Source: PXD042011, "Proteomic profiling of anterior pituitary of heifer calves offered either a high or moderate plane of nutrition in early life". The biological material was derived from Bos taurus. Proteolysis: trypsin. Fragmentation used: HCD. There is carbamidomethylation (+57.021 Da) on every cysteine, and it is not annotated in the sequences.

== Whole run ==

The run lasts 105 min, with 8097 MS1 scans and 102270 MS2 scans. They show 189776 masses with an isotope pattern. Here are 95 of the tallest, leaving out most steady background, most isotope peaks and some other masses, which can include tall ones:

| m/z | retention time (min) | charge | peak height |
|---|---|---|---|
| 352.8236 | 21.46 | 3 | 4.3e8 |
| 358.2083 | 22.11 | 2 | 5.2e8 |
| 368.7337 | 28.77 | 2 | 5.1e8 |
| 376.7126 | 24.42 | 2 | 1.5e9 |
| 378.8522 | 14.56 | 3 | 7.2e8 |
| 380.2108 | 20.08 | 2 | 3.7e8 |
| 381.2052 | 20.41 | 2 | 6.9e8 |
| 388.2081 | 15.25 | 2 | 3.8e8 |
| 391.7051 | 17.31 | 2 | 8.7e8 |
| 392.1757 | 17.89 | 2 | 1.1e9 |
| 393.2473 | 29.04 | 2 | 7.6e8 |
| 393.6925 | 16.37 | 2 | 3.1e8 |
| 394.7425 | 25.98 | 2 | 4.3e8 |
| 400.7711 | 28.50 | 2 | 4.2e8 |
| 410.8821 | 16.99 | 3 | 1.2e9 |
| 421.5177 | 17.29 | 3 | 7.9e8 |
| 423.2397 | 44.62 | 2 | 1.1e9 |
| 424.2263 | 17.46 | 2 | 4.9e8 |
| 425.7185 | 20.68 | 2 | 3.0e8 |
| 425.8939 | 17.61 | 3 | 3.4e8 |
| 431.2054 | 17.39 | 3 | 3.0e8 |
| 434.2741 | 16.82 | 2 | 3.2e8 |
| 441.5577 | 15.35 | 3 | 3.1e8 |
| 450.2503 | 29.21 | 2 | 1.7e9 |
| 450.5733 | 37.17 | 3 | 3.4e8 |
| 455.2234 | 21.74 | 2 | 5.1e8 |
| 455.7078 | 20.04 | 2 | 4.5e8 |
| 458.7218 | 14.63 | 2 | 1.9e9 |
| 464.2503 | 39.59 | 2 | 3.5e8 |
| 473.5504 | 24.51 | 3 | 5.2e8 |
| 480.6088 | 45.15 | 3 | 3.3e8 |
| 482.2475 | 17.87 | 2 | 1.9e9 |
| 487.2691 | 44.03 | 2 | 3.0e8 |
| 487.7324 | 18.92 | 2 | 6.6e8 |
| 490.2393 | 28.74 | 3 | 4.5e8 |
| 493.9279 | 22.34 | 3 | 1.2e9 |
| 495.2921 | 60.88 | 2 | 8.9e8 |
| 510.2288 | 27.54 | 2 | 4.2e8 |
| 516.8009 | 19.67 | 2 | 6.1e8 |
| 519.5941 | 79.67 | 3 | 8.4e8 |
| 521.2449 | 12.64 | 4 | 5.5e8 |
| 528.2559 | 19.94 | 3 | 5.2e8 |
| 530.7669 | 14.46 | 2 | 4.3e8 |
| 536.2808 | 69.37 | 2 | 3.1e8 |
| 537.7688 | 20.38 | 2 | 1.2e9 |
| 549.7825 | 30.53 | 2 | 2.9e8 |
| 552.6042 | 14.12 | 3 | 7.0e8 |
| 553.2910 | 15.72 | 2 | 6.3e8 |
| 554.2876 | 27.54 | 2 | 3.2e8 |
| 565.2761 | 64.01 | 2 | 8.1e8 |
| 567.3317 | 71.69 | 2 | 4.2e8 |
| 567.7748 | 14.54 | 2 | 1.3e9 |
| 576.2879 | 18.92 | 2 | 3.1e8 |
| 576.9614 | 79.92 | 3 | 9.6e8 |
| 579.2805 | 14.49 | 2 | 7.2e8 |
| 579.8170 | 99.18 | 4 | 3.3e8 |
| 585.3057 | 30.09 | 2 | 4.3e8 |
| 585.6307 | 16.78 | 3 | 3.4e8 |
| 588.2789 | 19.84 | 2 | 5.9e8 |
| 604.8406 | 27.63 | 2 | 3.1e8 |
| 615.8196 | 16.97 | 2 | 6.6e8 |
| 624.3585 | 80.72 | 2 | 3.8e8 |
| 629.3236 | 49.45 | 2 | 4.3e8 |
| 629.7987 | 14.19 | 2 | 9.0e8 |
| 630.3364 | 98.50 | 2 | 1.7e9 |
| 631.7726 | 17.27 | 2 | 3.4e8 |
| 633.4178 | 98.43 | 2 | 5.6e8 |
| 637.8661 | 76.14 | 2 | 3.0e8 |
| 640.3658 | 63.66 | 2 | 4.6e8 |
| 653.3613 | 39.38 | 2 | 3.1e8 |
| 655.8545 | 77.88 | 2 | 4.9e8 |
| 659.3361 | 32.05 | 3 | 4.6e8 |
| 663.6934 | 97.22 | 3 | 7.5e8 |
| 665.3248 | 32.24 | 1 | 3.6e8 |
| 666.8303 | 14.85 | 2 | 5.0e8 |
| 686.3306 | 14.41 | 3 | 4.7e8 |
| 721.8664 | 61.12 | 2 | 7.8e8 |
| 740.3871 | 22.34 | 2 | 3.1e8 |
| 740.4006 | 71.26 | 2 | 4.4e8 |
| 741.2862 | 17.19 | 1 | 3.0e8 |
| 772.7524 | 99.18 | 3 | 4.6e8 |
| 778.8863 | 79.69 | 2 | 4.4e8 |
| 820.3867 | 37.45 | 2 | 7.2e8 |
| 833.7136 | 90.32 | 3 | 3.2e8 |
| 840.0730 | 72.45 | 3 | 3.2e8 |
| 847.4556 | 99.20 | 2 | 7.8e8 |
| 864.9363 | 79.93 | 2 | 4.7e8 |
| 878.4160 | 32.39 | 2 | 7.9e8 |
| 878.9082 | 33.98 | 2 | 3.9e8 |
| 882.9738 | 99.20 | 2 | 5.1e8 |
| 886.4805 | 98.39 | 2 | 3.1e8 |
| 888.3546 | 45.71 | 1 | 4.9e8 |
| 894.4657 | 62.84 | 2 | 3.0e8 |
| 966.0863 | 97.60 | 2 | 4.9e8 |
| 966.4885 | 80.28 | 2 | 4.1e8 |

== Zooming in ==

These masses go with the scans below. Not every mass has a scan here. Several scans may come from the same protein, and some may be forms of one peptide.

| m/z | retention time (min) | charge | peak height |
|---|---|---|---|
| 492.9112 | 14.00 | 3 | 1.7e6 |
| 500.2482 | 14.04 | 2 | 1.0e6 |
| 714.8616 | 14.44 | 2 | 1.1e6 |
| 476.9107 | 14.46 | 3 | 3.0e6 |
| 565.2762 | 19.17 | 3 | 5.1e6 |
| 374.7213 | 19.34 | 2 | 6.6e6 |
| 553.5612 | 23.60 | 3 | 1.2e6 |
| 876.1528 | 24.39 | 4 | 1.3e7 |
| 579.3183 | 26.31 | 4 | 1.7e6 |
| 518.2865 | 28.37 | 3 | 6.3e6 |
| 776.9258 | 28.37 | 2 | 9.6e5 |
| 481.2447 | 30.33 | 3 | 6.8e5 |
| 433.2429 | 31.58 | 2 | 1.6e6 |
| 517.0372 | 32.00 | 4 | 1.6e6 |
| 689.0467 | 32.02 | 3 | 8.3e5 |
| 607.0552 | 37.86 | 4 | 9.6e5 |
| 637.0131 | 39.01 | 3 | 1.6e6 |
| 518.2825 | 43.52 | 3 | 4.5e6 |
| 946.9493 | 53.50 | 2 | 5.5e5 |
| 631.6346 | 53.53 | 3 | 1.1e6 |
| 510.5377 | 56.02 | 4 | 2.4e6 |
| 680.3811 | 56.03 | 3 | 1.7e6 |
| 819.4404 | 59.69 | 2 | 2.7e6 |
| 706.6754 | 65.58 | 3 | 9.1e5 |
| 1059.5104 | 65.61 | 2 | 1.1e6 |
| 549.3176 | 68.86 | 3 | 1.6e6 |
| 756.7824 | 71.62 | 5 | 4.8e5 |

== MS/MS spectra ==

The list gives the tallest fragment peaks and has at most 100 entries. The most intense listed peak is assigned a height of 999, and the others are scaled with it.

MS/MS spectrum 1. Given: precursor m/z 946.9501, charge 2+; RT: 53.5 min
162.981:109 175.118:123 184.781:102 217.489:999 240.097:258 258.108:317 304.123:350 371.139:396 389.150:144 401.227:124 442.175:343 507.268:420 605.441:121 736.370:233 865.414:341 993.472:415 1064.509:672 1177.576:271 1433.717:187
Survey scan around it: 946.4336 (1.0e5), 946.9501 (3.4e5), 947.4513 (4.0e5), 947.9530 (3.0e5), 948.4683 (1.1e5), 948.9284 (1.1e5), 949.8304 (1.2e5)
Matched peaks:
y1 +R: 175.118
y4 +GFQ: 507.268
y6 +TQ: 736.370
y7 +E: 865.414
y8 +Q: 993.472
y9 +A: 1064.509
y10 +L: 1177.576
y12 +QQ: 1433.717
b2 +EQ: 258.108
b3 +M: 389.150
b2-H2O: 240.097
b3-H2O: 371.139
b4-H2O: 442.175
Candidate: EQMAQQLAQETQGFQR, 99%

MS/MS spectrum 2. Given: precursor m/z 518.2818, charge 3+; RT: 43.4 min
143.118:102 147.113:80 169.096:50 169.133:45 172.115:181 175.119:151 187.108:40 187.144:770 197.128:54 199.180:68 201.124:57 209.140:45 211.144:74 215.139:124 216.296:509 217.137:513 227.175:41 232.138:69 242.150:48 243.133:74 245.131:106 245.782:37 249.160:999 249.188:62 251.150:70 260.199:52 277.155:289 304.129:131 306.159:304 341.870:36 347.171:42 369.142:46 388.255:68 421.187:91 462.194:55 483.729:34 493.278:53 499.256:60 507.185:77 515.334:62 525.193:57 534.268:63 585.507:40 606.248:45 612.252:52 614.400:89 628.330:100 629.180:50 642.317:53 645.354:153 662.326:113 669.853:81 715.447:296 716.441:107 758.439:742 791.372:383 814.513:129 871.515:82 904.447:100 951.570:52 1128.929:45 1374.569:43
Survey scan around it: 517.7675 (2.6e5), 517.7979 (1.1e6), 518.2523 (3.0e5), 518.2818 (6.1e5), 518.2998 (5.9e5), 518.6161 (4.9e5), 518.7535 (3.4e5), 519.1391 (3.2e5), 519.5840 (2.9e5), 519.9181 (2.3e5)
Matched peaks:
y1 +R: 175.119
y4 +VQL: 515.334
y5 +V: 614.400
y6 +T: 715.447
y7 +V: 814.513
y8 +H: 951.570
y11^2 +EEE: 669.853
b2 +TL: 215.139
b2-H2O: 197.128
a2: 187.144
internal-EEEH: 525.193
Candidate: TLEEEHVTVVQLR, 99%
Likely co-fragmented peptide: MLEQLDMR, 2+, precursor 518.25. Ions: b2 245.131, y2 306.159, y3 421.187, y4 534.268, y5 662.326, y6 791.372

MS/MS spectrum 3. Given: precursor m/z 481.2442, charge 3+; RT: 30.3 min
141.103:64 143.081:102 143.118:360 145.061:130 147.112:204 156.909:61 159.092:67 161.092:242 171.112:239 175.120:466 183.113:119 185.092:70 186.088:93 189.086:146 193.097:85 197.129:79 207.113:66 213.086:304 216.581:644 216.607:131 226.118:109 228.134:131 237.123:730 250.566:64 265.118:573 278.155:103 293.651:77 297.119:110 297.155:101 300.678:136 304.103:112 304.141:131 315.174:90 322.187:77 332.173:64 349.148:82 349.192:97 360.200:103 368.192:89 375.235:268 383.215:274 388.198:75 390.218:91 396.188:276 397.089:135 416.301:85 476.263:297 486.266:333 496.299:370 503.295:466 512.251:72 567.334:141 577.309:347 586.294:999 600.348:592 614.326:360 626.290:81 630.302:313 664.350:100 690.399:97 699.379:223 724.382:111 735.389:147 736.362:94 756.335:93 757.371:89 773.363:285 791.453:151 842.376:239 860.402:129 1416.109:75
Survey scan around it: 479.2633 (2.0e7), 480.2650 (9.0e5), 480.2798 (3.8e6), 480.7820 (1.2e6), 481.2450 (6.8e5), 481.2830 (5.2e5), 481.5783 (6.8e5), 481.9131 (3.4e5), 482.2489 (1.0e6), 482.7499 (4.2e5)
Matched peaks:
y1 +R: 175.120
y3 +LS: 375.235
y4 +Q: 503.295
y5 +P: 600.348
y5^2: 300.678
b3 +TGR: 315.174
b5 +WE: 630.302
b7 +PD: 842.376
y4-NH3: 486.266
imm W: 159.092
Candidate: TGRWEPDPQLSR, 99%

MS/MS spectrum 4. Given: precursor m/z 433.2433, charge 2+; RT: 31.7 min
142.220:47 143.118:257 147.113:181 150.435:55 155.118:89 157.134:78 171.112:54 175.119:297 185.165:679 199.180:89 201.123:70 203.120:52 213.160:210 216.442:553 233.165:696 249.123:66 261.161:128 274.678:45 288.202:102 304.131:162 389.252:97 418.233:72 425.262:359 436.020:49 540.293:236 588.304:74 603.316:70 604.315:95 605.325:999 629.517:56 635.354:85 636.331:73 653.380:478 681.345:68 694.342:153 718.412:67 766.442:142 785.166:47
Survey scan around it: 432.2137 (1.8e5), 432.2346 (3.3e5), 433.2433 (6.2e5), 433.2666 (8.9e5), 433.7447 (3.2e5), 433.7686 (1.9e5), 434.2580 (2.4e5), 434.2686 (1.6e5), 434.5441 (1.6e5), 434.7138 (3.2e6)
Matched peaks:
y1 +R: 175.119
y2 +L: 288.202
y3 +T: 389.252
y5 +SE: 605.325
y6 +I: 718.412
b2 +FI: 261.161
y5-NH3: 588.304
a2: 233.165
Candidate: FISETLR, 85%

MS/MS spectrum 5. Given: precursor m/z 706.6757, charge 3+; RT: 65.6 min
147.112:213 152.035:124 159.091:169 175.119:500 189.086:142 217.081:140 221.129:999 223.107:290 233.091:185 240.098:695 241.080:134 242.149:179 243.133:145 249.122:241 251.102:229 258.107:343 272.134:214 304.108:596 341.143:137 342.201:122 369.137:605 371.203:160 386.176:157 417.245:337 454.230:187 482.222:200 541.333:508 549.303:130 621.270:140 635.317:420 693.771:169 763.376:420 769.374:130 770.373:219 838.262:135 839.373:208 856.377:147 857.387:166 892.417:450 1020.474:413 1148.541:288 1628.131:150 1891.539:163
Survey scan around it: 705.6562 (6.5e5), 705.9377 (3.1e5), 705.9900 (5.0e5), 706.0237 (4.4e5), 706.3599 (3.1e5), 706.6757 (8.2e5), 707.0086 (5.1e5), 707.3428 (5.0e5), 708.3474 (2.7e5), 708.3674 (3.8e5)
Matched peaks:
y1 +R: 175.119
y3 +LE: 417.245
y5 +SM: 635.317
y6 +Q: 763.376
y7 +E: 892.417
y8 +Q: 1020.474
y9 +Q: 1148.541
b2 +EQ: 258.107
b2-H2O: 240.098
b2-NH3: 241.080
b3-H2O: 369.137
b4-H2O: 482.222
internal-LQ: 242.149
internal-EL: 243.133
Candidate: EQELQQTLQQEQSMLER, 99%

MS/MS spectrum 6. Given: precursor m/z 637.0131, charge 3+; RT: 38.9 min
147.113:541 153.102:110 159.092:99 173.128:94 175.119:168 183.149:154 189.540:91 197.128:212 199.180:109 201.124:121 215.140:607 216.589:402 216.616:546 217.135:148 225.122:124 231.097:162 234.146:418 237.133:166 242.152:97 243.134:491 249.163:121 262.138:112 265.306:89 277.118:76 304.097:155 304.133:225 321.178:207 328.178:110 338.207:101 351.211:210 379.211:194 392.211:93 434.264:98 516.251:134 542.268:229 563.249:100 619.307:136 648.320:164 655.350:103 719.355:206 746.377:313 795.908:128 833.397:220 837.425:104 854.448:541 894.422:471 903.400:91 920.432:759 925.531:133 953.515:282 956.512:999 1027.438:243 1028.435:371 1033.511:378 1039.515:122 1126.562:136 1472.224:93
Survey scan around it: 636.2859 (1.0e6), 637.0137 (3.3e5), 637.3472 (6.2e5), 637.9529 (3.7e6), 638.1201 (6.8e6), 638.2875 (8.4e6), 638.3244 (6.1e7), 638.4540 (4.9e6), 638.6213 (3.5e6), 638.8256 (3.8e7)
Matched peaks:
y1 +R: 175.119
y7: 746.377
y9 +PL: 956.512
b4: 542.268
b5 +I: 655.350
b5^2: 328.178
b6^2 +Q: 392.211
b7 +A: 854.448
b8 +V: 953.515
b7-NH3: 837.425
Candidate: RQEQIQAVPLADSQAVR, 90%

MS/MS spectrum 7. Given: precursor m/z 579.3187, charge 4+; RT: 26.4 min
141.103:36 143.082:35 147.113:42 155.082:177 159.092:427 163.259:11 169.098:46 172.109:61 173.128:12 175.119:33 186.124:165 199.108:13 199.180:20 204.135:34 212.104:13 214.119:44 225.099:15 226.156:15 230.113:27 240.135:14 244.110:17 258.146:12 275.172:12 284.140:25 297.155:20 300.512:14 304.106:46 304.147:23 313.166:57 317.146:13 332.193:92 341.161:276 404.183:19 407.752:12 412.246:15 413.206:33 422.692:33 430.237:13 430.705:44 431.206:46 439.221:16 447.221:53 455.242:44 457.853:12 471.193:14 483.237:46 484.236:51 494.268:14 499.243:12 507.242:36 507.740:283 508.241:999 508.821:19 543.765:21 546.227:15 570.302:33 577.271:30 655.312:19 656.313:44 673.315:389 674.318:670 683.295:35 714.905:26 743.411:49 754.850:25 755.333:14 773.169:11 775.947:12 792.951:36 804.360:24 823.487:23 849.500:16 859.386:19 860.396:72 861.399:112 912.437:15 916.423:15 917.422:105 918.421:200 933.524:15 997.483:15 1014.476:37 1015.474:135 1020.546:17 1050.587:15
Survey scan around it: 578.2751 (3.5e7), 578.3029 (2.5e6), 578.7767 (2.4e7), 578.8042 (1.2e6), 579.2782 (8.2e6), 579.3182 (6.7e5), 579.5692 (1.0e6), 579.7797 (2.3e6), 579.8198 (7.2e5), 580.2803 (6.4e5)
Matched peaks:
y1 +R: 175.119
y4 +PAS: 430.237
y8: 823.487
y8^2: 412.246
y14^2: 714.905
y15^2 +G: 743.411
y16^2 +V: 792.951
y17^2 +I: 849.500
b2 +NV: 214.119
a2: 186.124
Candidate: NVSSTQIVGPGPKPEPPAKPASR, 90%
Likely co-fragmented peptide: AAPGWPEDGAGK, 2+, precursor 578.28. Ions: b2 143.082, y1 147.113, y2 204.135, b3 240.135, y3 275.172, b4 297.155, y4 332.193, y5 447.221, b5 483.237, y7 673.315, y9 916.423

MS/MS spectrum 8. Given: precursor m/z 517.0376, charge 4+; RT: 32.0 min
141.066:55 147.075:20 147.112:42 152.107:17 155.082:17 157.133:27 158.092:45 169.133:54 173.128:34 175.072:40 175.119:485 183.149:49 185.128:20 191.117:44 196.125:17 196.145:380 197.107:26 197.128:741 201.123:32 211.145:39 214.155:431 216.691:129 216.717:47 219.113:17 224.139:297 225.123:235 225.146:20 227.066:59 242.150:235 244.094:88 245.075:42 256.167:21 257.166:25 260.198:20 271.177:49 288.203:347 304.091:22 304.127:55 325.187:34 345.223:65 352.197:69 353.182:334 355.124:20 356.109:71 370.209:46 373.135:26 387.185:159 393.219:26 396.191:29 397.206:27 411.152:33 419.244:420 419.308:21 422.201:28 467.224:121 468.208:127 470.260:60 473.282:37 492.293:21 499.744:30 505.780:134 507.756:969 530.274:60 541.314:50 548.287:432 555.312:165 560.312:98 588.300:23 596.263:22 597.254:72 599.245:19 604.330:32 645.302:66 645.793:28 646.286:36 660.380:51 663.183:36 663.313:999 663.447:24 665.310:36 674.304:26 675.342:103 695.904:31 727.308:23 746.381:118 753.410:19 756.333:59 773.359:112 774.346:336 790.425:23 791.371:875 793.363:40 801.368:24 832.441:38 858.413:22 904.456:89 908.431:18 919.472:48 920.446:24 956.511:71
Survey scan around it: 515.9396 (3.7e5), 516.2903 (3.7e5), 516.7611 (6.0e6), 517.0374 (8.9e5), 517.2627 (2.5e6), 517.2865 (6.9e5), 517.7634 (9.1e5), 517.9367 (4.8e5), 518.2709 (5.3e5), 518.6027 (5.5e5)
Relative to scan 6, the neutral mass is about 156.10 Da heavier. Recurring here: that scan's y1, y7 and y9. Moved by the same mass, divided by the ion's charge: that scan's b6^2 to 470.260 (b7^2 here).
Matched peaks:
y1 +R: 175.119
y3 +AV: 345.223
y4 +Q: 473.282
y5 +S: 560.312
y6 +D: 675.342
y7 +A: 746.381
y9 +PL: 956.511
b7^2: 470.260
b8^2 +A: 505.780
b9^2 +V: 555.312
b11^2 +PL: 660.380
b12^2 +A: 695.904
b13^2 +D: 753.410
y1-NH3: 158.092
Candidate: RRQEQIQAVPLADSQAVR, 90%
Likely co-fragmented peptide: QLQDEMLR, 2+, precursor 516.76. Ions: b2 242.150, y2 288.203, b3 370.209, y3 419.244, y4 548.287, y5 663.313, y6 791.371, y7 904.456

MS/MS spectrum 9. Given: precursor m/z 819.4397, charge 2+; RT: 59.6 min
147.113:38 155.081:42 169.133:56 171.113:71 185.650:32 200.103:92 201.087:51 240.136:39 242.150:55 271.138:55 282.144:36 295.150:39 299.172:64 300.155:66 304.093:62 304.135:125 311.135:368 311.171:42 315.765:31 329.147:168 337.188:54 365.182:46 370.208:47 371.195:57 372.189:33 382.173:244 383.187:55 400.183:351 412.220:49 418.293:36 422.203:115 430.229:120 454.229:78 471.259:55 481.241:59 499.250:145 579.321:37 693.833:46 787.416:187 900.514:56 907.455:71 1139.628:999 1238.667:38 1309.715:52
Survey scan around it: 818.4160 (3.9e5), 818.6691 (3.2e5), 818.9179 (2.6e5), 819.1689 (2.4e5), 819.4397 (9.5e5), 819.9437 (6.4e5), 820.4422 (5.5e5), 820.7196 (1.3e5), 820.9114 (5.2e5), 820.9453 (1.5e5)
Matched peaks:
y1 +K: 147.113
y7: 787.416
y8 +L: 900.514
y11 +PAA: 1139.628
b2 +EA: 201.087
b3 +Q: 329.147
b4 +A: 400.183
b5 +V: 499.250
y4-H2O: 430.229
b3-H2O: 311.135
b4-H2O: 382.173
b5-H2O: 481.241
a4: 372.189
a5: 471.259
internal-AV: 171.113
internal-AQ: 200.103
internal-PAA: 240.136
internal-AQA: 271.138
internal-QAV: 299.172
internal-AQAV: 370.208
Candidate: EAQAVPAALPELEATK, 90%

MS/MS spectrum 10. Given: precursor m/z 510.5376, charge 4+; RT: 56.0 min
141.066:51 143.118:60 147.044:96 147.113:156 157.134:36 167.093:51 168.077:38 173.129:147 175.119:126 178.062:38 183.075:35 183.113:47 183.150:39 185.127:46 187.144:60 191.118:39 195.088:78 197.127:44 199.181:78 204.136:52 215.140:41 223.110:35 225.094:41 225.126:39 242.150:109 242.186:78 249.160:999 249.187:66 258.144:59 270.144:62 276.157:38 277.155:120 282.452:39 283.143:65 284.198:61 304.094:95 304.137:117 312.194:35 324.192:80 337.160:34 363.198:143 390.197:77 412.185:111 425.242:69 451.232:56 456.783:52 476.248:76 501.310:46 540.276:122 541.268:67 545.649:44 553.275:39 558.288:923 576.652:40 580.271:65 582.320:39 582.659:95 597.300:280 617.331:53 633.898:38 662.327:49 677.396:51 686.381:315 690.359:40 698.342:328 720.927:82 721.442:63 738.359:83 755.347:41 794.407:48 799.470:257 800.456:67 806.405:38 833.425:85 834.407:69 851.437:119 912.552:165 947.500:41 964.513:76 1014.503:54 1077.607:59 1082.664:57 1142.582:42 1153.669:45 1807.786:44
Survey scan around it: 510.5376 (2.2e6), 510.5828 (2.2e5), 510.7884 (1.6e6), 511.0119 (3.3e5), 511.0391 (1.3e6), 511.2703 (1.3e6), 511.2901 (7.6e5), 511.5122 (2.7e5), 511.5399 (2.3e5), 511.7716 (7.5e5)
Matched peaks:
y1 +K: 147.113
y2 +E: 276.157
y3 +N: 390.197
y5 +PA: 558.288
y6 +K: 686.381
y7 +L: 799.470
y8 +L: 912.552
y8^2: 456.783
y10 +GL: 1082.664
y12^2 +IA: 633.898
y14^2 +SS: 720.927
y16^3 +GH: 545.649
b2 +YL: 277.155
b10: 1014.503
y2-H2O: 258.144
y5-H2O: 540.276
y5-NH3: 541.268
b7-H2O: 755.347
a2: 249.160
internal-IA-CO: 157.134
internal-GH-CO: 167.093
internal-IA: 185.127
internal-GH: 195.088
internal-LQ: 242.150
internal-LK: 242.186
internal-PAN: 283.143
internal-GLL: 284.198
internal-PANE: 412.185
Candidate: YLQGHSSIAGLLLKPANEK, 99%

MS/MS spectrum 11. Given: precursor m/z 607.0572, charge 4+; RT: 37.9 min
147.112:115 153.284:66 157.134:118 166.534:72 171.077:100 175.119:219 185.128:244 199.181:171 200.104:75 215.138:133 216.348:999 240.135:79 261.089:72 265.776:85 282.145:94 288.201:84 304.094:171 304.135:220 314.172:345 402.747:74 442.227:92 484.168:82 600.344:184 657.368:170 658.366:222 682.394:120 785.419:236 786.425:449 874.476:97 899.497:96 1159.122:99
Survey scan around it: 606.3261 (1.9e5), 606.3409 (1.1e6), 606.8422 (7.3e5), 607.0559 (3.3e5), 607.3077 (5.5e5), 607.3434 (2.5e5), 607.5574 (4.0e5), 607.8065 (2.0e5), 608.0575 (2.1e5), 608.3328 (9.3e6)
Matched peaks: none
Candidate: not identified

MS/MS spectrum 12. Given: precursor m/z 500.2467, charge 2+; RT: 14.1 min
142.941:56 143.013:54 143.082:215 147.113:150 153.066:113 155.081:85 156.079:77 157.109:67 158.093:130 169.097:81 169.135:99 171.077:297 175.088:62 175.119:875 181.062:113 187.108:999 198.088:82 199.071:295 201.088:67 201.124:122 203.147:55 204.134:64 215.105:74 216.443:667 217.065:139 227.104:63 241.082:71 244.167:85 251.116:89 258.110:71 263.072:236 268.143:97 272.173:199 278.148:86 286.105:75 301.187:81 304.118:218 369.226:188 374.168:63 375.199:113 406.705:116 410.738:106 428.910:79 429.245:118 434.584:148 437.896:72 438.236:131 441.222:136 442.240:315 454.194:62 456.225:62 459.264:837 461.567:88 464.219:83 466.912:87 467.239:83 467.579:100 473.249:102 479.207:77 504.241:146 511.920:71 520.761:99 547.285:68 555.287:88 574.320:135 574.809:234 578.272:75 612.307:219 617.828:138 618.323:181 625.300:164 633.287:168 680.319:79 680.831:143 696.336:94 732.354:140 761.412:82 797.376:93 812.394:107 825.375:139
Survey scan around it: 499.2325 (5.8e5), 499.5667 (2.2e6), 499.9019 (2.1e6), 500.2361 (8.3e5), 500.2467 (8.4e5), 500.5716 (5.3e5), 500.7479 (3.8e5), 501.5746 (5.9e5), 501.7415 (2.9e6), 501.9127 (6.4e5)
Matched peaks:
y1 +R: 175.119
y3 +AE: 375.199
y4 +E: 504.241
y5 +E: 633.287
y6 +V: 732.354
b2 +[-17.0265]-QR: 268.143
b5 +VEE: 625.300
b6 +A: 696.336
b7 +E: 825.375
y1-H2O: 157.109
y1-NH3: 158.093
b2-NH3: 251.116
a7: 797.376
Candidate: [-17.0265]-QRVEEAER, 99%

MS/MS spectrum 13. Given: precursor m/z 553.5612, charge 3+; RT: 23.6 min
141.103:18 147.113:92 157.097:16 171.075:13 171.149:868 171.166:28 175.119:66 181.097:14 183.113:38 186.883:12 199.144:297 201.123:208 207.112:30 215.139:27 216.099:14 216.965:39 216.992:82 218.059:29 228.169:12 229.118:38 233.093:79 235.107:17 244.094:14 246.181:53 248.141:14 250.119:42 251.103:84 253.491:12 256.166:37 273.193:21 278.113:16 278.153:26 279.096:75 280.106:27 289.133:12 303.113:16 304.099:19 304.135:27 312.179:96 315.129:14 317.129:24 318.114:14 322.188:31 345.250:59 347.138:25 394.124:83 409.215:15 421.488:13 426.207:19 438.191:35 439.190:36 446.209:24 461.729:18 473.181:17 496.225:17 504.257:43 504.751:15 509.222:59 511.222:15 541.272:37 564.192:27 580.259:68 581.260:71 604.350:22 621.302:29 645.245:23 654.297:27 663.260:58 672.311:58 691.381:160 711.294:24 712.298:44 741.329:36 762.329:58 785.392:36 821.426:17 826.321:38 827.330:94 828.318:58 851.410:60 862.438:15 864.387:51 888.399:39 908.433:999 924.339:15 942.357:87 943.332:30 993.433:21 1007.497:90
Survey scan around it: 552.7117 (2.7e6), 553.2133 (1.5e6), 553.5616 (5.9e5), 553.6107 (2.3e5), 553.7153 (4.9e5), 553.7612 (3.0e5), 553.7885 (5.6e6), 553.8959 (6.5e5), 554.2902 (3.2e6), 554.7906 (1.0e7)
Matched peaks: none
Candidate: no peptide assigned

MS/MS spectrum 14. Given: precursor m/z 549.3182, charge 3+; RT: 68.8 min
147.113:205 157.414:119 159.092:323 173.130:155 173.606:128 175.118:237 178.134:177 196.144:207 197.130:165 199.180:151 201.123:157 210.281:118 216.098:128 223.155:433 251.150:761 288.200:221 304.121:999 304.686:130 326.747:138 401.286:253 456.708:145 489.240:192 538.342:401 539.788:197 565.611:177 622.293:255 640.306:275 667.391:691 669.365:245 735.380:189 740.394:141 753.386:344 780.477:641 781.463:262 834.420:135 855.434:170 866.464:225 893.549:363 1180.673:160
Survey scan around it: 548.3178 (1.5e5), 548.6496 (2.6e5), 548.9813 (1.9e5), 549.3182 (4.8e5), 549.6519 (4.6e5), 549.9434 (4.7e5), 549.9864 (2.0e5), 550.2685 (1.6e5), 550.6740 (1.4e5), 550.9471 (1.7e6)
Matched peaks:
y1 +R: 175.118
y2 +L: 288.200
y3 +L: 401.286
y4 +H: 538.342
y5 +E: 667.391
y6 +L: 780.477
y7 +L: 893.549
b2 +HL: 251.150
b6: 640.306
b7 +L: 753.386
b8 +L: 866.464
b6-H2O: 622.293
b7-H2O: 735.380
a2: 223.155
internal-LS-CO: 173.130
internal-LS: 201.123
internal-SQ: 216.098
Candidate: HLSQSSLLLEHLLR, 99%

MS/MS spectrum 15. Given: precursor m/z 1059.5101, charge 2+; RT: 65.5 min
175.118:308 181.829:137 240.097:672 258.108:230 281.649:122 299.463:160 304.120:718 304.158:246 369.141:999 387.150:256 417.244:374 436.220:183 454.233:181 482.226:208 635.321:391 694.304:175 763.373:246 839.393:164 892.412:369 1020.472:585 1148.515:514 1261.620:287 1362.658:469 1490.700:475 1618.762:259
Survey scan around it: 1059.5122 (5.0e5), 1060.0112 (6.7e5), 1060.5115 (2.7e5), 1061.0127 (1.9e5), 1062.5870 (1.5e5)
The same neutral mass as scan 5, at another charge and at about the same time. Shared peaks include that scan's b2, y1, y3, y5, y6, y7, y8 and y9.
Matched peaks:
y1 +R: 175.118
y2 +E: 304.158
y3 +L: 417.244
y5 +SM: 635.321
y6 +Q: 763.373
y7 +E: 892.412
y8 +Q: 1020.472
y9 +Q: 1148.515
y10 +L: 1261.620
y11 +T: 1362.658
y12 +Q: 1490.700
y13 +Q: 1618.762
b2 +EQ: 258.108
b3 +E: 387.150
b2-H2O: 240.097
b3-H2O: 369.141
b4-H2O: 482.226
b7-H2O: 839.393
Candidate: EQELQQTLQQEQSMLER, 99%

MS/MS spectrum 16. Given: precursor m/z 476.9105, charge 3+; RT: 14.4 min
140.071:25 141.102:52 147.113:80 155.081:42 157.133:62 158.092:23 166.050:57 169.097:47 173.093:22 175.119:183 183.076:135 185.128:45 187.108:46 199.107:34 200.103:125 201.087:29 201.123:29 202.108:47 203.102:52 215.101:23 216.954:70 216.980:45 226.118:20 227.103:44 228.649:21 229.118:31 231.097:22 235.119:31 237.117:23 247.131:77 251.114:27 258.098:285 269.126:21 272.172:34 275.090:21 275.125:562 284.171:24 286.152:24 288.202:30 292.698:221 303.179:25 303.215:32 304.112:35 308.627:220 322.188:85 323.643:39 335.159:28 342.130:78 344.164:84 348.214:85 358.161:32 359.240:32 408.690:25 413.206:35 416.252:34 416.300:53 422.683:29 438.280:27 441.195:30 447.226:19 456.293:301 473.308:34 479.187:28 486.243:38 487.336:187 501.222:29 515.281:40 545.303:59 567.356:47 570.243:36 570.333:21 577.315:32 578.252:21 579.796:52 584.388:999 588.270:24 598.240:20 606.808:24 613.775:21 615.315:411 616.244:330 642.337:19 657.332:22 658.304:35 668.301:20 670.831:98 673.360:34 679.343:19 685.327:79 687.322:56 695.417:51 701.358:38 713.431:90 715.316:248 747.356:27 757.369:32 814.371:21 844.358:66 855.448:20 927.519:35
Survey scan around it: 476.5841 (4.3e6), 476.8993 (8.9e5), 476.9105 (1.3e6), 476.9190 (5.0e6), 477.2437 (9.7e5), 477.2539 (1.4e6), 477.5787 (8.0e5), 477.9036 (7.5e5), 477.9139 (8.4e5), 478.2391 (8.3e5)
Matched peaks:
y1 +R: 175.119
y2 +Q: 303.179
y4 +EL: 545.303
y5 +Q: 673.360
y8^2 +REA: 515.281
y9^2 +E: 579.796
y10^2 +A: 615.315
y11^2 +Q: 679.343
b2 +AQ: 200.103
b6: 685.327
y1-NH3: 158.092
y2-NH3: 286.152
y10-NH3^2: 606.808
y11-NH3^2: 670.831
b2-NH3: 183.076
b6-NH3: 668.301
a6: 657.332
Candidate: AQAEREAQELQR, 99%

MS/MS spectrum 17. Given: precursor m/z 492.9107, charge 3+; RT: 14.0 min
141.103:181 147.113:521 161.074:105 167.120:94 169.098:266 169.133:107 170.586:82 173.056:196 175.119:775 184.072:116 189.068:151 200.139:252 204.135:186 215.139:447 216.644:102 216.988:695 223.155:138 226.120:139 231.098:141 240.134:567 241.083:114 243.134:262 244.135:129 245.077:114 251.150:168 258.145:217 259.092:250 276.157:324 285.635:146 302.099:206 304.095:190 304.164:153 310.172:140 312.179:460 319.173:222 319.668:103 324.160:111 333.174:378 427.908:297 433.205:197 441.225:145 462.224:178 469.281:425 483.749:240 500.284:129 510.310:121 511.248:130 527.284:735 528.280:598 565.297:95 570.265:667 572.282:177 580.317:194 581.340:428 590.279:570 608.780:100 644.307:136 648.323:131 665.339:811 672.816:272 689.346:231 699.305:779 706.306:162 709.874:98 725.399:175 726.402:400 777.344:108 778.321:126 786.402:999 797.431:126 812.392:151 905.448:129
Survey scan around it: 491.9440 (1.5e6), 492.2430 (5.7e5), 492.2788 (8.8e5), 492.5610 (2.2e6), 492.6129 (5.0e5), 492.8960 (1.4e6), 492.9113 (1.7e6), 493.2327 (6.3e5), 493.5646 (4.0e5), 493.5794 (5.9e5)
Matched peaks:
y1 +R: 175.119
y2 +H: 312.179
y3 +E: 441.225
y4 +E: 570.265
y4^2: 285.635
y5 +E: 699.305
y6 +L: 812.392
b4: 528.280
b5 +H: 665.339
b5^2: 333.174
b4-NH3: 511.248
a4: 500.284
Candidate: ERLEHLEEEHR, 98%

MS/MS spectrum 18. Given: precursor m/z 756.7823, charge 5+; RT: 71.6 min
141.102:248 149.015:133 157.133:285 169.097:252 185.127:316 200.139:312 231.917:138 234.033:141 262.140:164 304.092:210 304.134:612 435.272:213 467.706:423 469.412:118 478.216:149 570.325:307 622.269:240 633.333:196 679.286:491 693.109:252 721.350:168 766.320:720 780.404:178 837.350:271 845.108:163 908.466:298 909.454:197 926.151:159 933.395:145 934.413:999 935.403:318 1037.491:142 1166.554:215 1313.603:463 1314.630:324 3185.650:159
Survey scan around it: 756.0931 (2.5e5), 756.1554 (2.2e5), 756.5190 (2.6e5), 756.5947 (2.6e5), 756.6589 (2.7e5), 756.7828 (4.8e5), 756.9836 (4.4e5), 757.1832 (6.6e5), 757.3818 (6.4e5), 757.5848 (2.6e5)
Matched peaks:
y2 +DK: 262.140
y4 +SE: 478.216
y6 +GS: 622.269
y7 +G: 679.286
y8 +S: 766.320
y9 +A: 837.350
y10 +P: 934.413
y10^2: 467.706
b2 +LA: 185.127
b22^3: 845.108
a2: 157.133
internal-AP-CO: 141.102
internal-AP: 169.097
Candidate: LAQELRPQIQELLHSEHLGPNELEAPASGGSSEDK, 90%

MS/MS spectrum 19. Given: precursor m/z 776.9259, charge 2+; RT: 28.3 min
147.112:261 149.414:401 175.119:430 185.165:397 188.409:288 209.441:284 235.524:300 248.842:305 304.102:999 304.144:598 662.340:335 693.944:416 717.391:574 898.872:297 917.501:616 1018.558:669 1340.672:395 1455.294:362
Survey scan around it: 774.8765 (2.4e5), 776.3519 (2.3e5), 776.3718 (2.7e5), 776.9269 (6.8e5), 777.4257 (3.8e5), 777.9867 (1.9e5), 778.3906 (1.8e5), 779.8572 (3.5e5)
Matched peaks:
y1 +R: 175.119
y6: 717.391
y8 +TV: 917.501
y9 +T: 1018.558
y12 +QGH: 1340.672
y12-NH3^2: 662.340
a2: 185.165
Candidate: LVQGHTTVAELTQR, 90%

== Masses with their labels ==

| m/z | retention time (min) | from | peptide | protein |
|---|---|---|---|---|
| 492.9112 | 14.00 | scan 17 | ERLEHLEEEHR | PLEC |
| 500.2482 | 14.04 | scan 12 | [-17.0265]-QRVEEAER | PLEC |
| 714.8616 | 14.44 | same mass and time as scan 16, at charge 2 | AQAEREAQELQR | PLEC |
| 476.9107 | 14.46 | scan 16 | AQAEREAQELQR | PLEC |
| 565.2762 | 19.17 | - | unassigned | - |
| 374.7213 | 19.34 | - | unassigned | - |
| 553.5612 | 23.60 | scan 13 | unassigned | - |
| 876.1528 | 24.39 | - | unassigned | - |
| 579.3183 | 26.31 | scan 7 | NVSSTQIVGPGPKPEPPAKPASR | IST1 |
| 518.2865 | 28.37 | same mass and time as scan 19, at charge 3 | LVQGHTTVAELTQR | PLEC |
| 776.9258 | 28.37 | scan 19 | LVQGHTTVAELTQR | PLEC |
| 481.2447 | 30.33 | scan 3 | TGRWEPDPQLSR | APLP1 |
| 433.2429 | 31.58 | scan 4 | FISETLR | PLEC |
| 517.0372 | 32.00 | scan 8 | RRQEQIQAVPLADSQAVR | PLEC |
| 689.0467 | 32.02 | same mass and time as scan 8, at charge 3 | RRQEQIQAVPLADSQAVR | PLEC |
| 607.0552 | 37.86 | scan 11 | unassigned | - |
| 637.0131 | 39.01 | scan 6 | RQEQIQAVPLADSQAVR | PLEC |
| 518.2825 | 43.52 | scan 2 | TLEEEHVTVVQLR | PLEC |
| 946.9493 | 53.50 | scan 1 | EQMAQQLAQETQGFQR | PLEC |
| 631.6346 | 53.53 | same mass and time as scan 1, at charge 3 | EQMAQQLAQETQGFQR | PLEC |
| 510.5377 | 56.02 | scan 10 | YLQGHSSIAGLLLKPANEK | PLEC |
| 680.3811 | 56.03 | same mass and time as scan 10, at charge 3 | YLQGHSSIAGLLLKPANEK | PLEC |
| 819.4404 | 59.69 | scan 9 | EAQAVPAALPELEATK | PLEC |
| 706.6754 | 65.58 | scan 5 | EQELQQTLQQEQSMLER | PLEC |
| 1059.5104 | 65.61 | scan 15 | EQELQQTLQQEQSMLER | PLEC |
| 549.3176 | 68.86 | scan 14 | HLSQSSLLLEHLLR | TMEM214 |
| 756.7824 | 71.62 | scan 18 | LAQELRPQIQELLHSEHLGPNELEAPASGGSSEDK | APLP1 |

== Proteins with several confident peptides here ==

- Scans 1, 2, 4, 5, 6, 8, 9, 10, 12, 15, 16, 17 and 19: 12 peptides of Plectin (PLEC, E1BF59). These scans cover residues 1240-1255, 1354-1371, 1462-1468, 1510-1521, 1721-1733, 2188-2204, 2235-2242, 2477-2492, 2722-2732, 2796-2809 and 2815-2833 of its 4671 residues.
- Scans 3 and 18: 2 peptides of Amyloid beta precursor like protein 1 (APLP1, Q32PG6). These scans cover residues 65-76 and 468-502 of its 642 residues.